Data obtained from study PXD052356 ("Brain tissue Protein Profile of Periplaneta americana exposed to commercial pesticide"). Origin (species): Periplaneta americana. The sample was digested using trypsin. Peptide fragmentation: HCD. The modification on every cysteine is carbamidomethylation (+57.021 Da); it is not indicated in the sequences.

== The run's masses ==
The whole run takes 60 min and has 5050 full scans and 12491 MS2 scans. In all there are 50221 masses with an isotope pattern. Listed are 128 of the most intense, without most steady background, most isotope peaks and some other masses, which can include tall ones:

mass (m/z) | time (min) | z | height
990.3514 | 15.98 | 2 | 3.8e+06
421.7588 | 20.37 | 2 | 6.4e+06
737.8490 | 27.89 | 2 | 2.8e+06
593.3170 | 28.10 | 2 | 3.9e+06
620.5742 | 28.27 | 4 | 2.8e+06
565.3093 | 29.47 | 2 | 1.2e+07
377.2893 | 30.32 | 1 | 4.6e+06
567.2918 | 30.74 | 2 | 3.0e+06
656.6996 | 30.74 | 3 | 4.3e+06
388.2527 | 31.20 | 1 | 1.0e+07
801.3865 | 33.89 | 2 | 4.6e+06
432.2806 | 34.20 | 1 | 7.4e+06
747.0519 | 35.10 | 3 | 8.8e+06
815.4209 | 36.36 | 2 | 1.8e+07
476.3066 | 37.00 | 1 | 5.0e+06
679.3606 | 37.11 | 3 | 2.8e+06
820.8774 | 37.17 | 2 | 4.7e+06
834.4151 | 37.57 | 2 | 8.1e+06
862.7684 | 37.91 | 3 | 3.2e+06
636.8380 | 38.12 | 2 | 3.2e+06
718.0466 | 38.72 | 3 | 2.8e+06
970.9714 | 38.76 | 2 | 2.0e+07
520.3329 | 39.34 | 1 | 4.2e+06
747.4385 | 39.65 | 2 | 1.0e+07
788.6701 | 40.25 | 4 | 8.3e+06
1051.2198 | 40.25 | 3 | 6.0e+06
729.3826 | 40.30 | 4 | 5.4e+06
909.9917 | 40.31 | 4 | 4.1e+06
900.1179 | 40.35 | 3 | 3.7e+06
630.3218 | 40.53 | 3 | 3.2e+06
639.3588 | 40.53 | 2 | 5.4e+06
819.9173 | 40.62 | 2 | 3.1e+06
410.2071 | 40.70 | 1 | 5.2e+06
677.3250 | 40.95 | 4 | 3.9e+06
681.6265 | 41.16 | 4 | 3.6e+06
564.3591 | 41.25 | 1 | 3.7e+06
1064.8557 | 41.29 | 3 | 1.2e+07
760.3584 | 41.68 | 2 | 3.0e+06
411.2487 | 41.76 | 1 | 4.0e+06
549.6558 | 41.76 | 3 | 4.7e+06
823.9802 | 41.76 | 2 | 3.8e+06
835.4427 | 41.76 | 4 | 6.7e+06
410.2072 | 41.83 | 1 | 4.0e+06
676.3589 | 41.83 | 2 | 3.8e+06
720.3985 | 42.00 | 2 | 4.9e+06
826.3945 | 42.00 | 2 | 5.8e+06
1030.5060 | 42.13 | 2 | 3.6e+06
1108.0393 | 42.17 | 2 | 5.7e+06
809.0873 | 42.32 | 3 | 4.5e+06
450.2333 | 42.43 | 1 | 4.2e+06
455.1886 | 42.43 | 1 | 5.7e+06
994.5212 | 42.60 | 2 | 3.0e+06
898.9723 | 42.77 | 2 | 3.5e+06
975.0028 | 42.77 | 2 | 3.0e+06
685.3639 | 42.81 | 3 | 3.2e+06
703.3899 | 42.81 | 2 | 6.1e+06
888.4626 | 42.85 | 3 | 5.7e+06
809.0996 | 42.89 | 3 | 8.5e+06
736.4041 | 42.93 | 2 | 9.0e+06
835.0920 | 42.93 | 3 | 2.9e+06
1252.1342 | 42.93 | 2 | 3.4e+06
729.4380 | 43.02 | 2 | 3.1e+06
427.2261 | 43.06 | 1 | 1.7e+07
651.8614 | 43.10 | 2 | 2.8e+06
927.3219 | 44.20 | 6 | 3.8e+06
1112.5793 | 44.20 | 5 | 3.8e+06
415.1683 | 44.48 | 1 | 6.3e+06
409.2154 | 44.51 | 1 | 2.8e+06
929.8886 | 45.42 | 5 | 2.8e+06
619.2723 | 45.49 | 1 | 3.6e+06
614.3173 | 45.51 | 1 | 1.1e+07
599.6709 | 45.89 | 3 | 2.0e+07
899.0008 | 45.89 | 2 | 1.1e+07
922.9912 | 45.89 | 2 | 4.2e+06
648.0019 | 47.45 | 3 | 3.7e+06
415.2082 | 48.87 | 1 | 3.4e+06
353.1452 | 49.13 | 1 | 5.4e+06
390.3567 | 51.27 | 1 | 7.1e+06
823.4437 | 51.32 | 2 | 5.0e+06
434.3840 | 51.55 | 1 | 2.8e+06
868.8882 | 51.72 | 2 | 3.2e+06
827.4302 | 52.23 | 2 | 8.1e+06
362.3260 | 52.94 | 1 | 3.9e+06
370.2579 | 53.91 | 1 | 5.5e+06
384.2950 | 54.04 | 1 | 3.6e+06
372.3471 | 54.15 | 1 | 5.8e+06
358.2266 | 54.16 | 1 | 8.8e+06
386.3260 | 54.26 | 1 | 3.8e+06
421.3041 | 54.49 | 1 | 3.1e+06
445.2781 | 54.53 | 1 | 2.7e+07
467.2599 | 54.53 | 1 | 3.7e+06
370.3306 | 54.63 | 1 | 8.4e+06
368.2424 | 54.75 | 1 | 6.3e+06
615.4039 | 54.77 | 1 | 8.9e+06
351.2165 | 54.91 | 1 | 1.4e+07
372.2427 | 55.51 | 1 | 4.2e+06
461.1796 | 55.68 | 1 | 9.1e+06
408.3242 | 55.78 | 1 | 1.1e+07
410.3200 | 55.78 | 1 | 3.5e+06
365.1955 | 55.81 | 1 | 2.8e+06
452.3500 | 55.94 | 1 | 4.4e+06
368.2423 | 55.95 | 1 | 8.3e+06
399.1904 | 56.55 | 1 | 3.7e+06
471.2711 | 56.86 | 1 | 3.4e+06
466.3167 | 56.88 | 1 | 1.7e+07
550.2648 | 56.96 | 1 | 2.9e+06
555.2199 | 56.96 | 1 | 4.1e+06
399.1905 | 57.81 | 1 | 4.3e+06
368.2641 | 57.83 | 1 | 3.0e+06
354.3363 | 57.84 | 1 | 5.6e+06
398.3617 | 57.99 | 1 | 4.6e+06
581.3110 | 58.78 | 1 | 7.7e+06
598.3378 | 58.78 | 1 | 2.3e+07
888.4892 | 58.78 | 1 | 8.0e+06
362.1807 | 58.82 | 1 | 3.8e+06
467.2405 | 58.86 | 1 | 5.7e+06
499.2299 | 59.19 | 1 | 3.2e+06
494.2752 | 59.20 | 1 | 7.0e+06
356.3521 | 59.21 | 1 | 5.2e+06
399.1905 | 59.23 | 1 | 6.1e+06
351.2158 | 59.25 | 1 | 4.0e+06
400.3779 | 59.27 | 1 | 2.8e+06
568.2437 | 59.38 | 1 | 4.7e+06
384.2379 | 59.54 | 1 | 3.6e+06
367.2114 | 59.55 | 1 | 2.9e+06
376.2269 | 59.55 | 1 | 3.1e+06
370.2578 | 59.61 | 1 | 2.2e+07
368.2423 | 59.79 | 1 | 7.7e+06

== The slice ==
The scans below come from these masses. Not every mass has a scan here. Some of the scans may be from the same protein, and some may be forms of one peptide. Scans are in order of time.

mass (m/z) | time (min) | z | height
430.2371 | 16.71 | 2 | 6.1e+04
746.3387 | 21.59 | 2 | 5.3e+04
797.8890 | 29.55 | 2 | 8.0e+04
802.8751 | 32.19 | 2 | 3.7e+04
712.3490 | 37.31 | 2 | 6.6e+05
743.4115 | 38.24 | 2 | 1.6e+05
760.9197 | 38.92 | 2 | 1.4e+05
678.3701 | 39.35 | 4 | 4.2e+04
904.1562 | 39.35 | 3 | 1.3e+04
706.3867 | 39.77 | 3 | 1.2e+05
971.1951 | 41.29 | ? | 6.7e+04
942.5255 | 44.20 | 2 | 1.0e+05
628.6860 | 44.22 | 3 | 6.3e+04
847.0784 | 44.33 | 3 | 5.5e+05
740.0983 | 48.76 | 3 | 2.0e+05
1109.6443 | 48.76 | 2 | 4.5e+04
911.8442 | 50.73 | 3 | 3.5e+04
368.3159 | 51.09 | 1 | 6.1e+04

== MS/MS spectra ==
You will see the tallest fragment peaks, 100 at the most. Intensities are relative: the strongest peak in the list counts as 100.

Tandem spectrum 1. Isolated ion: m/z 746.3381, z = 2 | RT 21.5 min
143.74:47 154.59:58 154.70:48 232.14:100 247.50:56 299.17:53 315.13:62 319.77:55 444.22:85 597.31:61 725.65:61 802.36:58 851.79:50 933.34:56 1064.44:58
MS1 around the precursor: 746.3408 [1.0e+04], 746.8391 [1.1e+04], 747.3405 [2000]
Matches:
1. LGQEFDQETPDGR (probable)
Interpreted peaks:
- 232.14: y2+
- 299.17: b3+
- 315.13: internal GQE
- 444.22: y4+
- 802.36: y7+
- 1064.44: y9+

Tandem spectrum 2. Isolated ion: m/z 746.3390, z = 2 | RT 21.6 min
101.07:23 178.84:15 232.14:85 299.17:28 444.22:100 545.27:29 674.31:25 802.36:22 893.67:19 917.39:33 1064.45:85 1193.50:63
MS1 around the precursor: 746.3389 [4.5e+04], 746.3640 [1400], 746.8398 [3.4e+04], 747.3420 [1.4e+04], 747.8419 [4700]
Same precursor as scan 1 and at about the same time. The peaks in common include that scan's b3+, y2+, y4+, y7+ and y9+.
Matches:
1. LGQEFDQETPDGR (confident)
Interpreted peaks:
- 101.07: imm(Q)
- 232.14: y2+
- 299.17: b3+
- 444.22: y4+
- 545.27: y5+
- 674.31: y6+
- 802.36: y7+
- 917.39: y8+
- 1064.45: y9+
- 1193.50: y10+

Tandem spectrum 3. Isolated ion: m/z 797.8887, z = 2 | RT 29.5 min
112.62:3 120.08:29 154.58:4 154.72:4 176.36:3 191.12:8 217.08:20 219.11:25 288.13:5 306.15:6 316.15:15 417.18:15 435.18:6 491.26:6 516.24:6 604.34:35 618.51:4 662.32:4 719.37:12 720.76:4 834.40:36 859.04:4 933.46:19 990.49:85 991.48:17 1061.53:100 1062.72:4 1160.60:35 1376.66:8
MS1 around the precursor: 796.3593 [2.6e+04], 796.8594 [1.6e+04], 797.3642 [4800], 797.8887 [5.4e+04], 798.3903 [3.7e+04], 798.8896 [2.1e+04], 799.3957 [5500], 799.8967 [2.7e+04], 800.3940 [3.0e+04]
Matches:
1. FASEVAGVDDLGTTGR (confident)
Interpreted peaks:
- 120.08: imm(F)
- 191.12: a2+
- 217.08: internal SE
- 219.11: b2+
- 288.13: b3-H2O+
- 306.15: b3+
- 316.15: internal SEV
- 417.18: b4-H2O+
- 435.18: b4+
- 491.26: y5+
- 516.24: b5-H2O+
- 604.34: y6+
- 662.32: b7+
- 719.37: y7+
- 834.40: y8+
- 933.46: y9+
- 990.49: y10+
- 1061.53: y11+
- 1160.60: y12+
- 1376.66: y14+

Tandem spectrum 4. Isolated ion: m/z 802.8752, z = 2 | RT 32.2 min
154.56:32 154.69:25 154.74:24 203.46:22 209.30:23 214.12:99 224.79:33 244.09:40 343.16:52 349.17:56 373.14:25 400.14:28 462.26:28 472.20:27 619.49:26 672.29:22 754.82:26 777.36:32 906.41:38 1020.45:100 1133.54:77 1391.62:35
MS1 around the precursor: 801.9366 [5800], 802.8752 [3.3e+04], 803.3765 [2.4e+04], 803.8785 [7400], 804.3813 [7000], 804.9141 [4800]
Matches:
1. VNEEINEEWLSDK (confident)
Interpreted peaks:
- 214.12: b2+
- 244.09: internal NE
- 343.16: b3+
- 349.17: y3+
- 462.26: y4+
- 472.20: b4+
- 906.41: y7+
- 1020.45: y8+
- 1133.54: y9+
- 1391.62: y11+

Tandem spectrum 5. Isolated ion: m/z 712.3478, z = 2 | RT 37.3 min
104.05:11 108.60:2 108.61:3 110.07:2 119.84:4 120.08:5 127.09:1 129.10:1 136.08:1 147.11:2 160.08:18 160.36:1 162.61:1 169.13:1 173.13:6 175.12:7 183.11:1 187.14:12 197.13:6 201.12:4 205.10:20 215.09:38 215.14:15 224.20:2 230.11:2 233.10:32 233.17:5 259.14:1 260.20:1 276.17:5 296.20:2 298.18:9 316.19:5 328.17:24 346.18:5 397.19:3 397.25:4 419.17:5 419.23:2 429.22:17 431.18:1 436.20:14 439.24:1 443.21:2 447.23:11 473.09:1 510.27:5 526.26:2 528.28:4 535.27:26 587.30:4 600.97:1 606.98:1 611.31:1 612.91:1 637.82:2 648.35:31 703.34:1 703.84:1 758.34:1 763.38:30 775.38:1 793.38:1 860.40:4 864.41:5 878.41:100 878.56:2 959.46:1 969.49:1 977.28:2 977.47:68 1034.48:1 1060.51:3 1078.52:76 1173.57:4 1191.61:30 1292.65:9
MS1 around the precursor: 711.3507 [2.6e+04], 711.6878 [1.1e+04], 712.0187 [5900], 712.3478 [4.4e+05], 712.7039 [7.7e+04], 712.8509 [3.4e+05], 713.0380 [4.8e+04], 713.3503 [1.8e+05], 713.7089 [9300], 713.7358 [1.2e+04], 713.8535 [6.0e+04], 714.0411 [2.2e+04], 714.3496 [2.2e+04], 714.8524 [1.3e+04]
Matches:
1. MTLTVDDIVCTR (confident)
Interpreted peaks:
- 104.05: imm(M)
- 173.13: internal TV-CO
- 175.12: y1+
- 183.11: internal TV-H2O
- 187.14: internal TL-CO
- 197.13: internal TL-H2O
- 201.12: internal TV
- 205.10: a2+
- 215.09: b2-H2O+
- 215.14: internal TL
- 233.10: b2+
- 259.14: y2-NH3+
- 276.17: y2+
- 298.18: internal TLT-H2O
- 316.19: internal TLT
- 328.17: b3-H2O+
- 346.18: b3+
- 419.17: y3-NH3+
- 429.22: b4-H2O+
- 431.18: internal TVDD
- 436.20: y3+
- 443.21: internal VDDI
- 447.23: b4+
- 528.28: b5-H2O+
- 535.27: y4+
- 587.30: y10-H2O++
- 637.82: y11-H2O++
- 648.35: y5+
- 703.34: precursor-H2O++
- 703.84: precursor-NH3++
- 758.34: b7-H2O+
- 763.38: y6+
- 860.40: y7-H2O+
- 878.41: y7+
- 959.46: y8-H2O+
- 977.47: y8+
- 1060.51: y9-H2O+
- 1078.52: y9+
- 1191.61: y10+
- 1292.65: y11+

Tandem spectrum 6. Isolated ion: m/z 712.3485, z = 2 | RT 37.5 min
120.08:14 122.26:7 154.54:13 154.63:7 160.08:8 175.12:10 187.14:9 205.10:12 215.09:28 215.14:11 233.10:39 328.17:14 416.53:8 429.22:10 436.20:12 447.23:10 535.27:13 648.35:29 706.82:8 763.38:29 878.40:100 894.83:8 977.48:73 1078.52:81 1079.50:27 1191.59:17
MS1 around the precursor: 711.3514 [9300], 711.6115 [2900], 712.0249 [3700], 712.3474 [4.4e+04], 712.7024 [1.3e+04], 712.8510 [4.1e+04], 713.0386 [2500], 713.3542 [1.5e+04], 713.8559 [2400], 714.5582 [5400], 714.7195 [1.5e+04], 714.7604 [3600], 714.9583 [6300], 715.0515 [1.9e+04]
The same precursor as scan 5 and at about the same time. The peaks in common include scan 5's y3+, y4+, y5+, y6+, y7+, y8+, y9+ and y10+.
Matches:
1. MTLTVDDIVCTR (confident)
Interpreted peaks:
- 175.12: y1+
- 187.14: internal TL-CO
- 205.10: a2+
- 215.09: b2-H2O+
- 215.14: internal TL
- 233.10: b2+
- 328.17: b3-H2O+
- 429.22: b4-H2O+
- 436.20: y3+
- 447.23: b4+
- 535.27: y4+
- 648.35: y5+
- 763.38: y6+
- 878.40: y7+
- 977.48: y8+
- 1078.52: y9+
- 1191.59: y10+

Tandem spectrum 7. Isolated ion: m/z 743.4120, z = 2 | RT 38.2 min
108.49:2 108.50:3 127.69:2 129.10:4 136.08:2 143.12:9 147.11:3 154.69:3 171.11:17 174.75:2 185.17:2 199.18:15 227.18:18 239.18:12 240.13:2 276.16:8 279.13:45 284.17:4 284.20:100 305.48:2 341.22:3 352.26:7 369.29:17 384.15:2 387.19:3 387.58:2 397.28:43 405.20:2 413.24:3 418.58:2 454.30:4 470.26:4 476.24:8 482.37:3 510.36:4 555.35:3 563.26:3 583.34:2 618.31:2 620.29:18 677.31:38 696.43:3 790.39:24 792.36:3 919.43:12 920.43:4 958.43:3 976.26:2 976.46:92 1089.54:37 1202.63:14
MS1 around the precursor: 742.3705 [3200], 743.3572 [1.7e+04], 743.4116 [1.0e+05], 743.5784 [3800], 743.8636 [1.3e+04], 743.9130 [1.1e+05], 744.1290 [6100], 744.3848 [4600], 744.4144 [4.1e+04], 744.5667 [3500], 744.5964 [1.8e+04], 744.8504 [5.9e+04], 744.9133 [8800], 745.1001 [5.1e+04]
Matches:
1. GIILIGEIGGSAEEK (confident)
Interpreted peaks:
- 129.10: y1-H2O+
- 143.12: a2+
- 147.11: y1+
- 171.11: b2+
- 199.18: internal II-CO
- 227.18: internal II
- 276.16: y2+
- 284.20: b3+
- 369.29: a4+
- 387.19: y3-H2O+
- 397.28: b4+
- 405.20: y3+
- 413.24: internal LIGE
- 476.24: y4+
- 482.37: a5+
- 510.36: b5+
- 563.26: y5+
- 620.29: y6+
- 677.31: y7+
- 696.43: b7+
- 790.39: y8+
- 919.43: y9+
- 976.46: y10+
- 1089.54: y11+
- 1202.63: y12+

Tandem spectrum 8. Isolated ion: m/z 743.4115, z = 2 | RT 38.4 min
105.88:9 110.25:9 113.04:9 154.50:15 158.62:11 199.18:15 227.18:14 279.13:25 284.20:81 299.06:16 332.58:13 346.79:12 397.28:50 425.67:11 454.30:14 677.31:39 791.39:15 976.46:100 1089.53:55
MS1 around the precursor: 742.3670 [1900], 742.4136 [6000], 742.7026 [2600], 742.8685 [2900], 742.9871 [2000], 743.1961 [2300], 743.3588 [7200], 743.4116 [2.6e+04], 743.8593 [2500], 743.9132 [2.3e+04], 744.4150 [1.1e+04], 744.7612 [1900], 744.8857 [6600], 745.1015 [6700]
Same precursor as scan 7 and at about the same time. The peaks in common include scan 7's b3+, b4+, y7+, y10+ and y11+.
Matches:
1. GIILIGEIGGSAEEK (probable)
Interpreted peaks:
- 199.18: internal II-CO
- 227.18: internal II
- 284.20: b3+
- 397.28: b4+
- 677.31: y7+
- 976.46: y10+
- 1089.53: y11+

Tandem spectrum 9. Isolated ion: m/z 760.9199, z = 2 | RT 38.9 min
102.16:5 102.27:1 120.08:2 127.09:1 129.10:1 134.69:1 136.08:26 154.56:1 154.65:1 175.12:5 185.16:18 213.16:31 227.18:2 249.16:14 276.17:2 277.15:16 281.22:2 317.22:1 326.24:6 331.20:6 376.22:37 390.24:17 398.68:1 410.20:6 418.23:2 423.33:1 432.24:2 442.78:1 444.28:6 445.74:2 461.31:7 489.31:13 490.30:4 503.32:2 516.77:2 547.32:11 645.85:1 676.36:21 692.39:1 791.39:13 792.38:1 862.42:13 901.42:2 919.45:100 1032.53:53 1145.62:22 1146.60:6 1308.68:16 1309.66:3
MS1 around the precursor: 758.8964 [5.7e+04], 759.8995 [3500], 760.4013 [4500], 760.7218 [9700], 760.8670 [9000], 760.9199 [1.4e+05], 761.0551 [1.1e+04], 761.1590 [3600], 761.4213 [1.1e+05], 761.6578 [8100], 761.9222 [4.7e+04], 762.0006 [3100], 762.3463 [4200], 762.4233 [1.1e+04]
Matches:
1. VLYLLGADEGTITR (confident)
Interpreted peaks:
- 136.08: imm(Y)
- 175.12: y1+
- 185.16: a2+
- 213.16: b2+
- 227.18: internal LL
- 249.16: internal LY-CO
- 276.17: y2+
- 277.15: internal LY
- 376.22: b3+
- 390.24: internal LYL
- 461.31: a4+
- 489.31: b4+
- 490.30: y4+
- 503.32: internal LYLL
- 516.77: y10++
- 547.32: y5+
- 676.36: y6+
- 791.39: y7+
- 862.42: y8+
- 919.45: y9+
- 1032.53: y10+
- 1145.62: y11+
- 1308.68: y12+

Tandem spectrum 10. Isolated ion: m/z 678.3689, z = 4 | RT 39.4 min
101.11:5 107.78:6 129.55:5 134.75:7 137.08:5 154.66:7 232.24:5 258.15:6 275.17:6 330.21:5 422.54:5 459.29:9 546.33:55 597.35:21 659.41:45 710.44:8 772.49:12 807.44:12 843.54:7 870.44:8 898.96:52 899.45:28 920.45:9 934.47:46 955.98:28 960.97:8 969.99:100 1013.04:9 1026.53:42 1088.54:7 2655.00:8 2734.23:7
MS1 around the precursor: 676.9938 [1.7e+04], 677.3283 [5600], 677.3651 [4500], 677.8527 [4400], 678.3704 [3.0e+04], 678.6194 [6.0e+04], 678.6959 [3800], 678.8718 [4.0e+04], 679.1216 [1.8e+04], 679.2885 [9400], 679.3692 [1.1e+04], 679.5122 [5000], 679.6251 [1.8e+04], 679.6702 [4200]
Matches:
1. RPMLVLGSDQLEREDGAAILSLAQK (probable)
Interpreted peaks:
- 101.11: imm(K)
- 258.15: y2-NH3+
- 275.17: y2+
- 330.21: y6++
- 459.29: y4+
- 546.33: y5+
- 597.35: b5+
- 659.41: y6+
- 710.44: b6+
- 772.49: y7+
- 807.44: y15++
- 843.54: y8+
- 870.44: b15++
- 898.96: b16++
- 934.47: b17++
- 960.97: b18-H2O++
- 969.99: b18++
- 1026.53: b19++

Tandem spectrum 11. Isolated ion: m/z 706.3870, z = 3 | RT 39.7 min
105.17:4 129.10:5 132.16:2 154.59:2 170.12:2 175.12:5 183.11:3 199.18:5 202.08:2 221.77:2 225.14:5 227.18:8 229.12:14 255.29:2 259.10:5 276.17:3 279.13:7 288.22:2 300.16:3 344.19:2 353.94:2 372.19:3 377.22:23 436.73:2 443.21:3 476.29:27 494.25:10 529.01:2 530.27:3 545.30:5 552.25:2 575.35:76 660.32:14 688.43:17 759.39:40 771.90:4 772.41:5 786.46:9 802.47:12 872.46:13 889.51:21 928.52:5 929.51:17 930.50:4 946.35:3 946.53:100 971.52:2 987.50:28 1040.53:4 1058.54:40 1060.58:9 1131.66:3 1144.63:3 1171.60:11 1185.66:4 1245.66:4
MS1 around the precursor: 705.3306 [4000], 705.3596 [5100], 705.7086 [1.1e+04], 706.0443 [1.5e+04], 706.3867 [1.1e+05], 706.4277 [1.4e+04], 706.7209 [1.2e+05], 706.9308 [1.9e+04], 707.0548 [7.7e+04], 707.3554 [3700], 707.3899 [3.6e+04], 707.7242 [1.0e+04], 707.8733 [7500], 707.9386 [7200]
Matches:
1. KTESVDVLDAIGSNIVVTTR (confident)
Interpreted peaks:
- 175.12: y1+
- 202.08: internal SN
- 229.12: internal LD
- 259.10: internal GSN
- 276.17: y2+
- 300.16: internal LDA
- 372.19: internal IGSN
- 377.22: y3+
- 436.73: b8++
- 443.21: internal DVLD
- 476.29: y4+
- 494.25: b9++
- 545.30: b5+
- 575.35: y5+
- 660.32: b6+
- 688.43: y6+
- 759.39: b7+
- 771.90: b15++
- 772.41: b15++ 13C
- 802.47: y7+
- 872.46: b8+
- 889.51: y8+
- 928.52: y9-H2O+
- 929.51: y9-NH3+
- 946.53: y9+
- 987.50: b9+
- 1040.53: b10-H2O+
- 1058.54: b10+

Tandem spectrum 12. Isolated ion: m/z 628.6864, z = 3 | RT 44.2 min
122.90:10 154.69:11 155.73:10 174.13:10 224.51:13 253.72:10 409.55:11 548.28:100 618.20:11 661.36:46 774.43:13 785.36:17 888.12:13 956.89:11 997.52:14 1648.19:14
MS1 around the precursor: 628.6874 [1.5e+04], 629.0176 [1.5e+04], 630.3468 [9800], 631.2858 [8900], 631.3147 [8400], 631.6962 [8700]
Matches:
1. IAGVEEADLVLLIGTNTR (probable)
Interpreted peaks:
- 548.28: y5+
- 661.36: y6+
- 774.43: y7+
- 785.36: b8+
- 997.52: b10+

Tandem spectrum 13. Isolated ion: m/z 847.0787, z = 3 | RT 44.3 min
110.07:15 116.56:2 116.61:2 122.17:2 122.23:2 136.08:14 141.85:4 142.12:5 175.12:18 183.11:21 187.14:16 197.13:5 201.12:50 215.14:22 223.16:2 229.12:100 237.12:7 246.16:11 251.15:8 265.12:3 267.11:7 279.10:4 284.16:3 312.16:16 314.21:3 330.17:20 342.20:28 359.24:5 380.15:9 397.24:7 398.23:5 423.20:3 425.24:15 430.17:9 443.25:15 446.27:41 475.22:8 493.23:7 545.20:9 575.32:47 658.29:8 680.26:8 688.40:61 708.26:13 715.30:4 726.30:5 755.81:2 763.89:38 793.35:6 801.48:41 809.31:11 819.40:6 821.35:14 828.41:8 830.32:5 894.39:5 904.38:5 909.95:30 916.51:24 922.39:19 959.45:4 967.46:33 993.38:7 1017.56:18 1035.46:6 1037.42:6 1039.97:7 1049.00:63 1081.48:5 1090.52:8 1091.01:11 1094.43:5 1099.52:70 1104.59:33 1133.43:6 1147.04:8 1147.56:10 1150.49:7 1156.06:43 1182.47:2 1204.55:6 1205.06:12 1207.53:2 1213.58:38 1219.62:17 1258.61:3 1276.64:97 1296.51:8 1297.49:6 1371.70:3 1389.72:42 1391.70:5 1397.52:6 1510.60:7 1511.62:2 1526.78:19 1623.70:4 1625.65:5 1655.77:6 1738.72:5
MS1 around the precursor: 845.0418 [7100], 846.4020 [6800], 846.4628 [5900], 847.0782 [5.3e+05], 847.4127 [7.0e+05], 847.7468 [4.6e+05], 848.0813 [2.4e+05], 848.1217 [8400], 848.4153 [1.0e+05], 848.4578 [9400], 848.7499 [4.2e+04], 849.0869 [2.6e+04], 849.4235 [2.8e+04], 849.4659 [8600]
Matches:
1. IDLTYDYEHLGDSTDILESLAR (confident)
Interpreted peaks:
- 110.07: imm(H)
- 136.08: imm(Y)
- 175.12: y1+
- 187.14: internal LT-CO
- 197.13: internal LT-H2O
- 201.12: a2+
- 215.14: internal LT
- 223.16: internal HL-CO
- 229.12: b2+
- 237.12: internal TY-CO
- 246.16: y2+
- 251.15: internal HL
- 265.12: internal TY
- 267.11: internal EH
- 279.10: internal YD
- 312.16: internal DLT-H2O
- 314.21: a3+
- 330.17: internal DLT
- 342.20: b3+
- 359.24: y3+
- 380.15: internal TYD
- 423.20: internal HLGD
- 425.24: b4-H2O+
- 430.17: internal YEH
- 443.25: b4+
- 446.27: y4+
- 493.23: internal DLTY
- 545.20: internal DYEH
- 575.32: y5+
- 688.40: y6+
- 763.89: y14++
- 801.48: y7+
- 819.40: y15-H2O++
- 828.41: y15++
- 909.95: y16++
- 916.51: y8+
- 967.46: y17++
- 1017.56: y9+
- 1049.00: y18++
- 1090.52: y19-H2O++
- 1099.52: y19++
- 1104.59: y10+
- 1156.06: y20++
- 1205.06: y21-NH3++
- 1213.58: y21++
- 1219.62: y11+
- 1276.64: y12+
- 1371.70: y13-H2O+
- 1389.72: y13+
- 1526.78: y14+

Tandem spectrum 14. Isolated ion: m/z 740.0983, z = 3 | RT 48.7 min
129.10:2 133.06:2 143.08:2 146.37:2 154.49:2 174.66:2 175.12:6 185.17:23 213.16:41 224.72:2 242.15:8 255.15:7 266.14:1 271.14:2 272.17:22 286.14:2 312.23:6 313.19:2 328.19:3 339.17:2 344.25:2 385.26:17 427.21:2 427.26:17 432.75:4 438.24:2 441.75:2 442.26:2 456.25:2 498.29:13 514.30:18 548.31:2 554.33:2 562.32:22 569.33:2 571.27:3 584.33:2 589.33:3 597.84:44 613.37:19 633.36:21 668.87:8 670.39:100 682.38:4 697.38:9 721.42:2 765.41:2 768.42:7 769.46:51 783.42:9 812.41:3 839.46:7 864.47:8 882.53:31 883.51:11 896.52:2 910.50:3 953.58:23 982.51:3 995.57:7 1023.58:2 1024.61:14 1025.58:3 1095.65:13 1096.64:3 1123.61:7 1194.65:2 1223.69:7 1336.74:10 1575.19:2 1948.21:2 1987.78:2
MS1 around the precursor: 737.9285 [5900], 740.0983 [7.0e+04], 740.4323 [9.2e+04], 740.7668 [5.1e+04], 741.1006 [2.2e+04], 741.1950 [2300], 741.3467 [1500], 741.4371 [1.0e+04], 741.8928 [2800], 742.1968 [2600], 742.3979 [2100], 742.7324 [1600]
Matches:
1. VLVDPGTTVLQAAALVGVEIPR (confident)
Interpreted peaks:
- 143.08: internal AA
- 175.12: y1+
- 185.17: a2+
- 213.16: b2+
- 242.15: internal LQ
- 255.15: y2-NH3+
- 271.14: internal QAA
- 272.17: y2+
- 286.14: internal GVE
- 312.23: b3+
- 328.19: internal LVD
- 385.26: y3+
- 427.26: b4+
- 456.25: internal PGTTV
- 514.30: y4+
- 569.33: internal PGTTVL
- 613.37: y5+
- 670.39: y6+
- 682.38: b7+
- 765.41: b8-H2O+
- 769.46: y7+
- 783.42: b8+
- 864.47: b9-H2O+
- 882.53: y8+
- 896.52: y18++
- 953.58: y9+
- 995.57: b10+
- 1024.61: y10+
- 1095.65: y11+
- 1123.61: b11+
- 1194.65: b12+
- 1336.74: b14+

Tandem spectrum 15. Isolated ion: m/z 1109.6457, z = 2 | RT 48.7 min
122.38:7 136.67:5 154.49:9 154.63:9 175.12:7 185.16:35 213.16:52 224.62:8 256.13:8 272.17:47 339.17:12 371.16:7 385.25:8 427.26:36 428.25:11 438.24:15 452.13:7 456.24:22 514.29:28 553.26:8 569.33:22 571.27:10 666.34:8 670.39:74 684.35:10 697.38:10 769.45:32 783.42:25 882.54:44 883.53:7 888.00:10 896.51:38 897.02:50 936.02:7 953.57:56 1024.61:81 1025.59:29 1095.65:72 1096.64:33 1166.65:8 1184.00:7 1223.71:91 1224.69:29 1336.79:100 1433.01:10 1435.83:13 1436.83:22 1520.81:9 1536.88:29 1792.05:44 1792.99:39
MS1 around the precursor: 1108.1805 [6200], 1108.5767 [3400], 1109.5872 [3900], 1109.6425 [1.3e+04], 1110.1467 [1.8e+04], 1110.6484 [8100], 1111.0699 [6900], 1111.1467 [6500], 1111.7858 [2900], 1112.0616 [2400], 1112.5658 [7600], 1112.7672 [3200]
Same neutral mass as scan 14, at another charge and at about the same time. Shared peaks include scan 14's y4+, y6+, y7+, y8+, y9+, y10+, y11+ and y18++.
Matches:
1. VLVDPGTTVLQAAALVGVEIPR (confident)
Interpreted peaks:
- 175.12: y1+
- 185.16: a2+
- 213.16: b2+
- 256.13: internal PGT
- 272.17: y2+
- 371.16: internal DPGT
- 385.25: y3+
- 427.26: b4+
- 456.24: internal PGTTV
- 514.29: y4+
- 569.33: internal PGTTVL
- 670.39: y6+
- 769.45: y7+
- 783.42: b8+
- 882.54: y8+
- 888.00: y18-NH3++
- 896.51: y18++
- 953.57: y9+
- 1024.61: y10+
- 1095.65: y11+
- 1223.71: y12+
- 1336.79: y13+
- 1792.05: y18+

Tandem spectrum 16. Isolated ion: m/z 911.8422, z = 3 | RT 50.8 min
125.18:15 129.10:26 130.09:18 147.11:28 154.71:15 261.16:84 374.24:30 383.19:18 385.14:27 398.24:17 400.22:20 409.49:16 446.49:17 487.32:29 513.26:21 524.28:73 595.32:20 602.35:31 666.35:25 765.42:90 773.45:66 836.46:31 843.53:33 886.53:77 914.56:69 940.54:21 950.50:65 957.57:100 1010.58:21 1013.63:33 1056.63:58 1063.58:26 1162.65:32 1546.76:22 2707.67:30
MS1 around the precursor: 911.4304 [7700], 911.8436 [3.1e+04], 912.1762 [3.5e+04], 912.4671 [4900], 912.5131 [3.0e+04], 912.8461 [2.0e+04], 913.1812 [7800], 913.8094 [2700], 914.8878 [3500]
Matches:
1. AAGPNIAAVAGGLVDAESLVALK[Carbamyl]DLLNK (probable)
Interpreted peaks:
- 129.10: y1-H2O+
- 130.09: y1-NH3+
- 147.11: y1+
- 261.16: y2+
- 374.24: y3+
- 400.22: internal LK[Carbamyl]D
- 487.32: y4+
- 524.28: b6+
- 595.32: b7+
- 602.35: y5+
- 666.35: b8+
- 765.42: b9+
- 773.45: y6+
- 836.46: b10+
- 886.53: y7+
- 940.54: y8-NH3+
- 950.50: b12+
- 957.57: y8+
- 1056.63: y9+
- 1063.58: b13+
- 1162.65: b14+
- 1546.76: b18-H2O+

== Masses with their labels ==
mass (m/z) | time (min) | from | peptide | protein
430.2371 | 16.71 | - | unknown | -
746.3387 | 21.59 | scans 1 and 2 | LGQEFDQETPDGR | Fatty acid-binding protein, muscle (Q1M0X8)
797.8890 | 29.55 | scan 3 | FASEVAGVDDLGTTGR | NADH-ubiquinone oxidoreductase 75 kDa subunit, mitochondrial (A0ABQ8TC02)
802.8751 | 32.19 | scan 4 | VNEEINEEWLSDK | NADH-ubiquinone oxidoreductase 75 kDa subunit, mitochondrial (A0ABQ8TC02)
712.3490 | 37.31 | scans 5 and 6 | MTLTVDDIVCTR | Fatty acid-binding protein, muscle (Q1M0X8)
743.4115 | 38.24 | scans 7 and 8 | GIILIGEIGGSAEEK | SCSALPHA1
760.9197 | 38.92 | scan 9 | VLYLLGADEGTITR | NADH-ubiquinone oxidoreductase 75 kDa subunit, mitochondrial (A0ABQ8TC02)
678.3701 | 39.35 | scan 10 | RPMLVLGSDQLEREDGAAILSLAQK | NADH-ubiquinone oxidoreductase 75 kDa subunit, mitochondrial (A0ABQ8TC02)
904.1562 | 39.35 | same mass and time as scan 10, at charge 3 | RPMLVLGSDQLEREDGAAILSLAQK | NADH-ubiquinone oxidoreductase 75 kDa subunit, mitochondrial (A0ABQ8TC02)
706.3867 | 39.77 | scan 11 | KTESVDVLDAIGSNIVVTTR | NADH-ubiquinone oxidoreductase 75 kDa subunit, mitochondrial (A0ABQ8TC02)
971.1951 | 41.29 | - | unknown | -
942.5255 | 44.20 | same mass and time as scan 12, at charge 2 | IAGVEEADLVLLIGTNTR | NADH-ubiquinone oxidoreductase 75 kDa subunit, mitochondrial (A0ABQ8TC02)
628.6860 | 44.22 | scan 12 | IAGVEEADLVLLIGTNTR | NADH-ubiquinone oxidoreductase 75 kDa subunit, mitochondrial (A0ABQ8TC02)
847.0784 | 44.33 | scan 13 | IDLTYDYEHLGDSTDILESLAR | NADH-ubiquinone oxidoreductase 75 kDa subunit, mitochondrial (A0ABQ8TC02)
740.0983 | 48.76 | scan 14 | VLVDPGTTVLQAAALVGVEIPR | NADH-ubiquinone oxidoreductase 75 kDa subunit, mitochondrial (A0ABQ8TC02)
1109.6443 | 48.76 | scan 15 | VLVDPGTTVLQAAALVGVEIPR | NADH-ubiquinone oxidoreductase 75 kDa subunit, mitochondrial (A0ABQ8TC02)
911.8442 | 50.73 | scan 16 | AAGPNIAAVAGGLVDAESLVALK[Carbamyl]DLLNK | NADH-ubiquinone oxidoreductase 75 kDa subunit, mitochondrial (A0ABQ8TC02)
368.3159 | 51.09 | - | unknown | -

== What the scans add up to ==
- Scans 1, 2, 5 and 6: 2 peptides of Fatty acid-binding protein, muscle (Q1M0X8). These scans cover residues 67-79 and 115-126 of its 131 residues.
- Scans 3, 4, 9, 10, 11, 12, 13, 14, 15 and 16: 9 peptides of NADH-ubiquinone oxidoreductase 75 kDa subunit, mitochondrial (NDUFS1_1, A0ABQ8TC02). These scans cover residues 42-63, 190-205, 252-271, 282-294, 337-364, 395-412, 440-461, 475-499 and 544-557 of its 890 residues.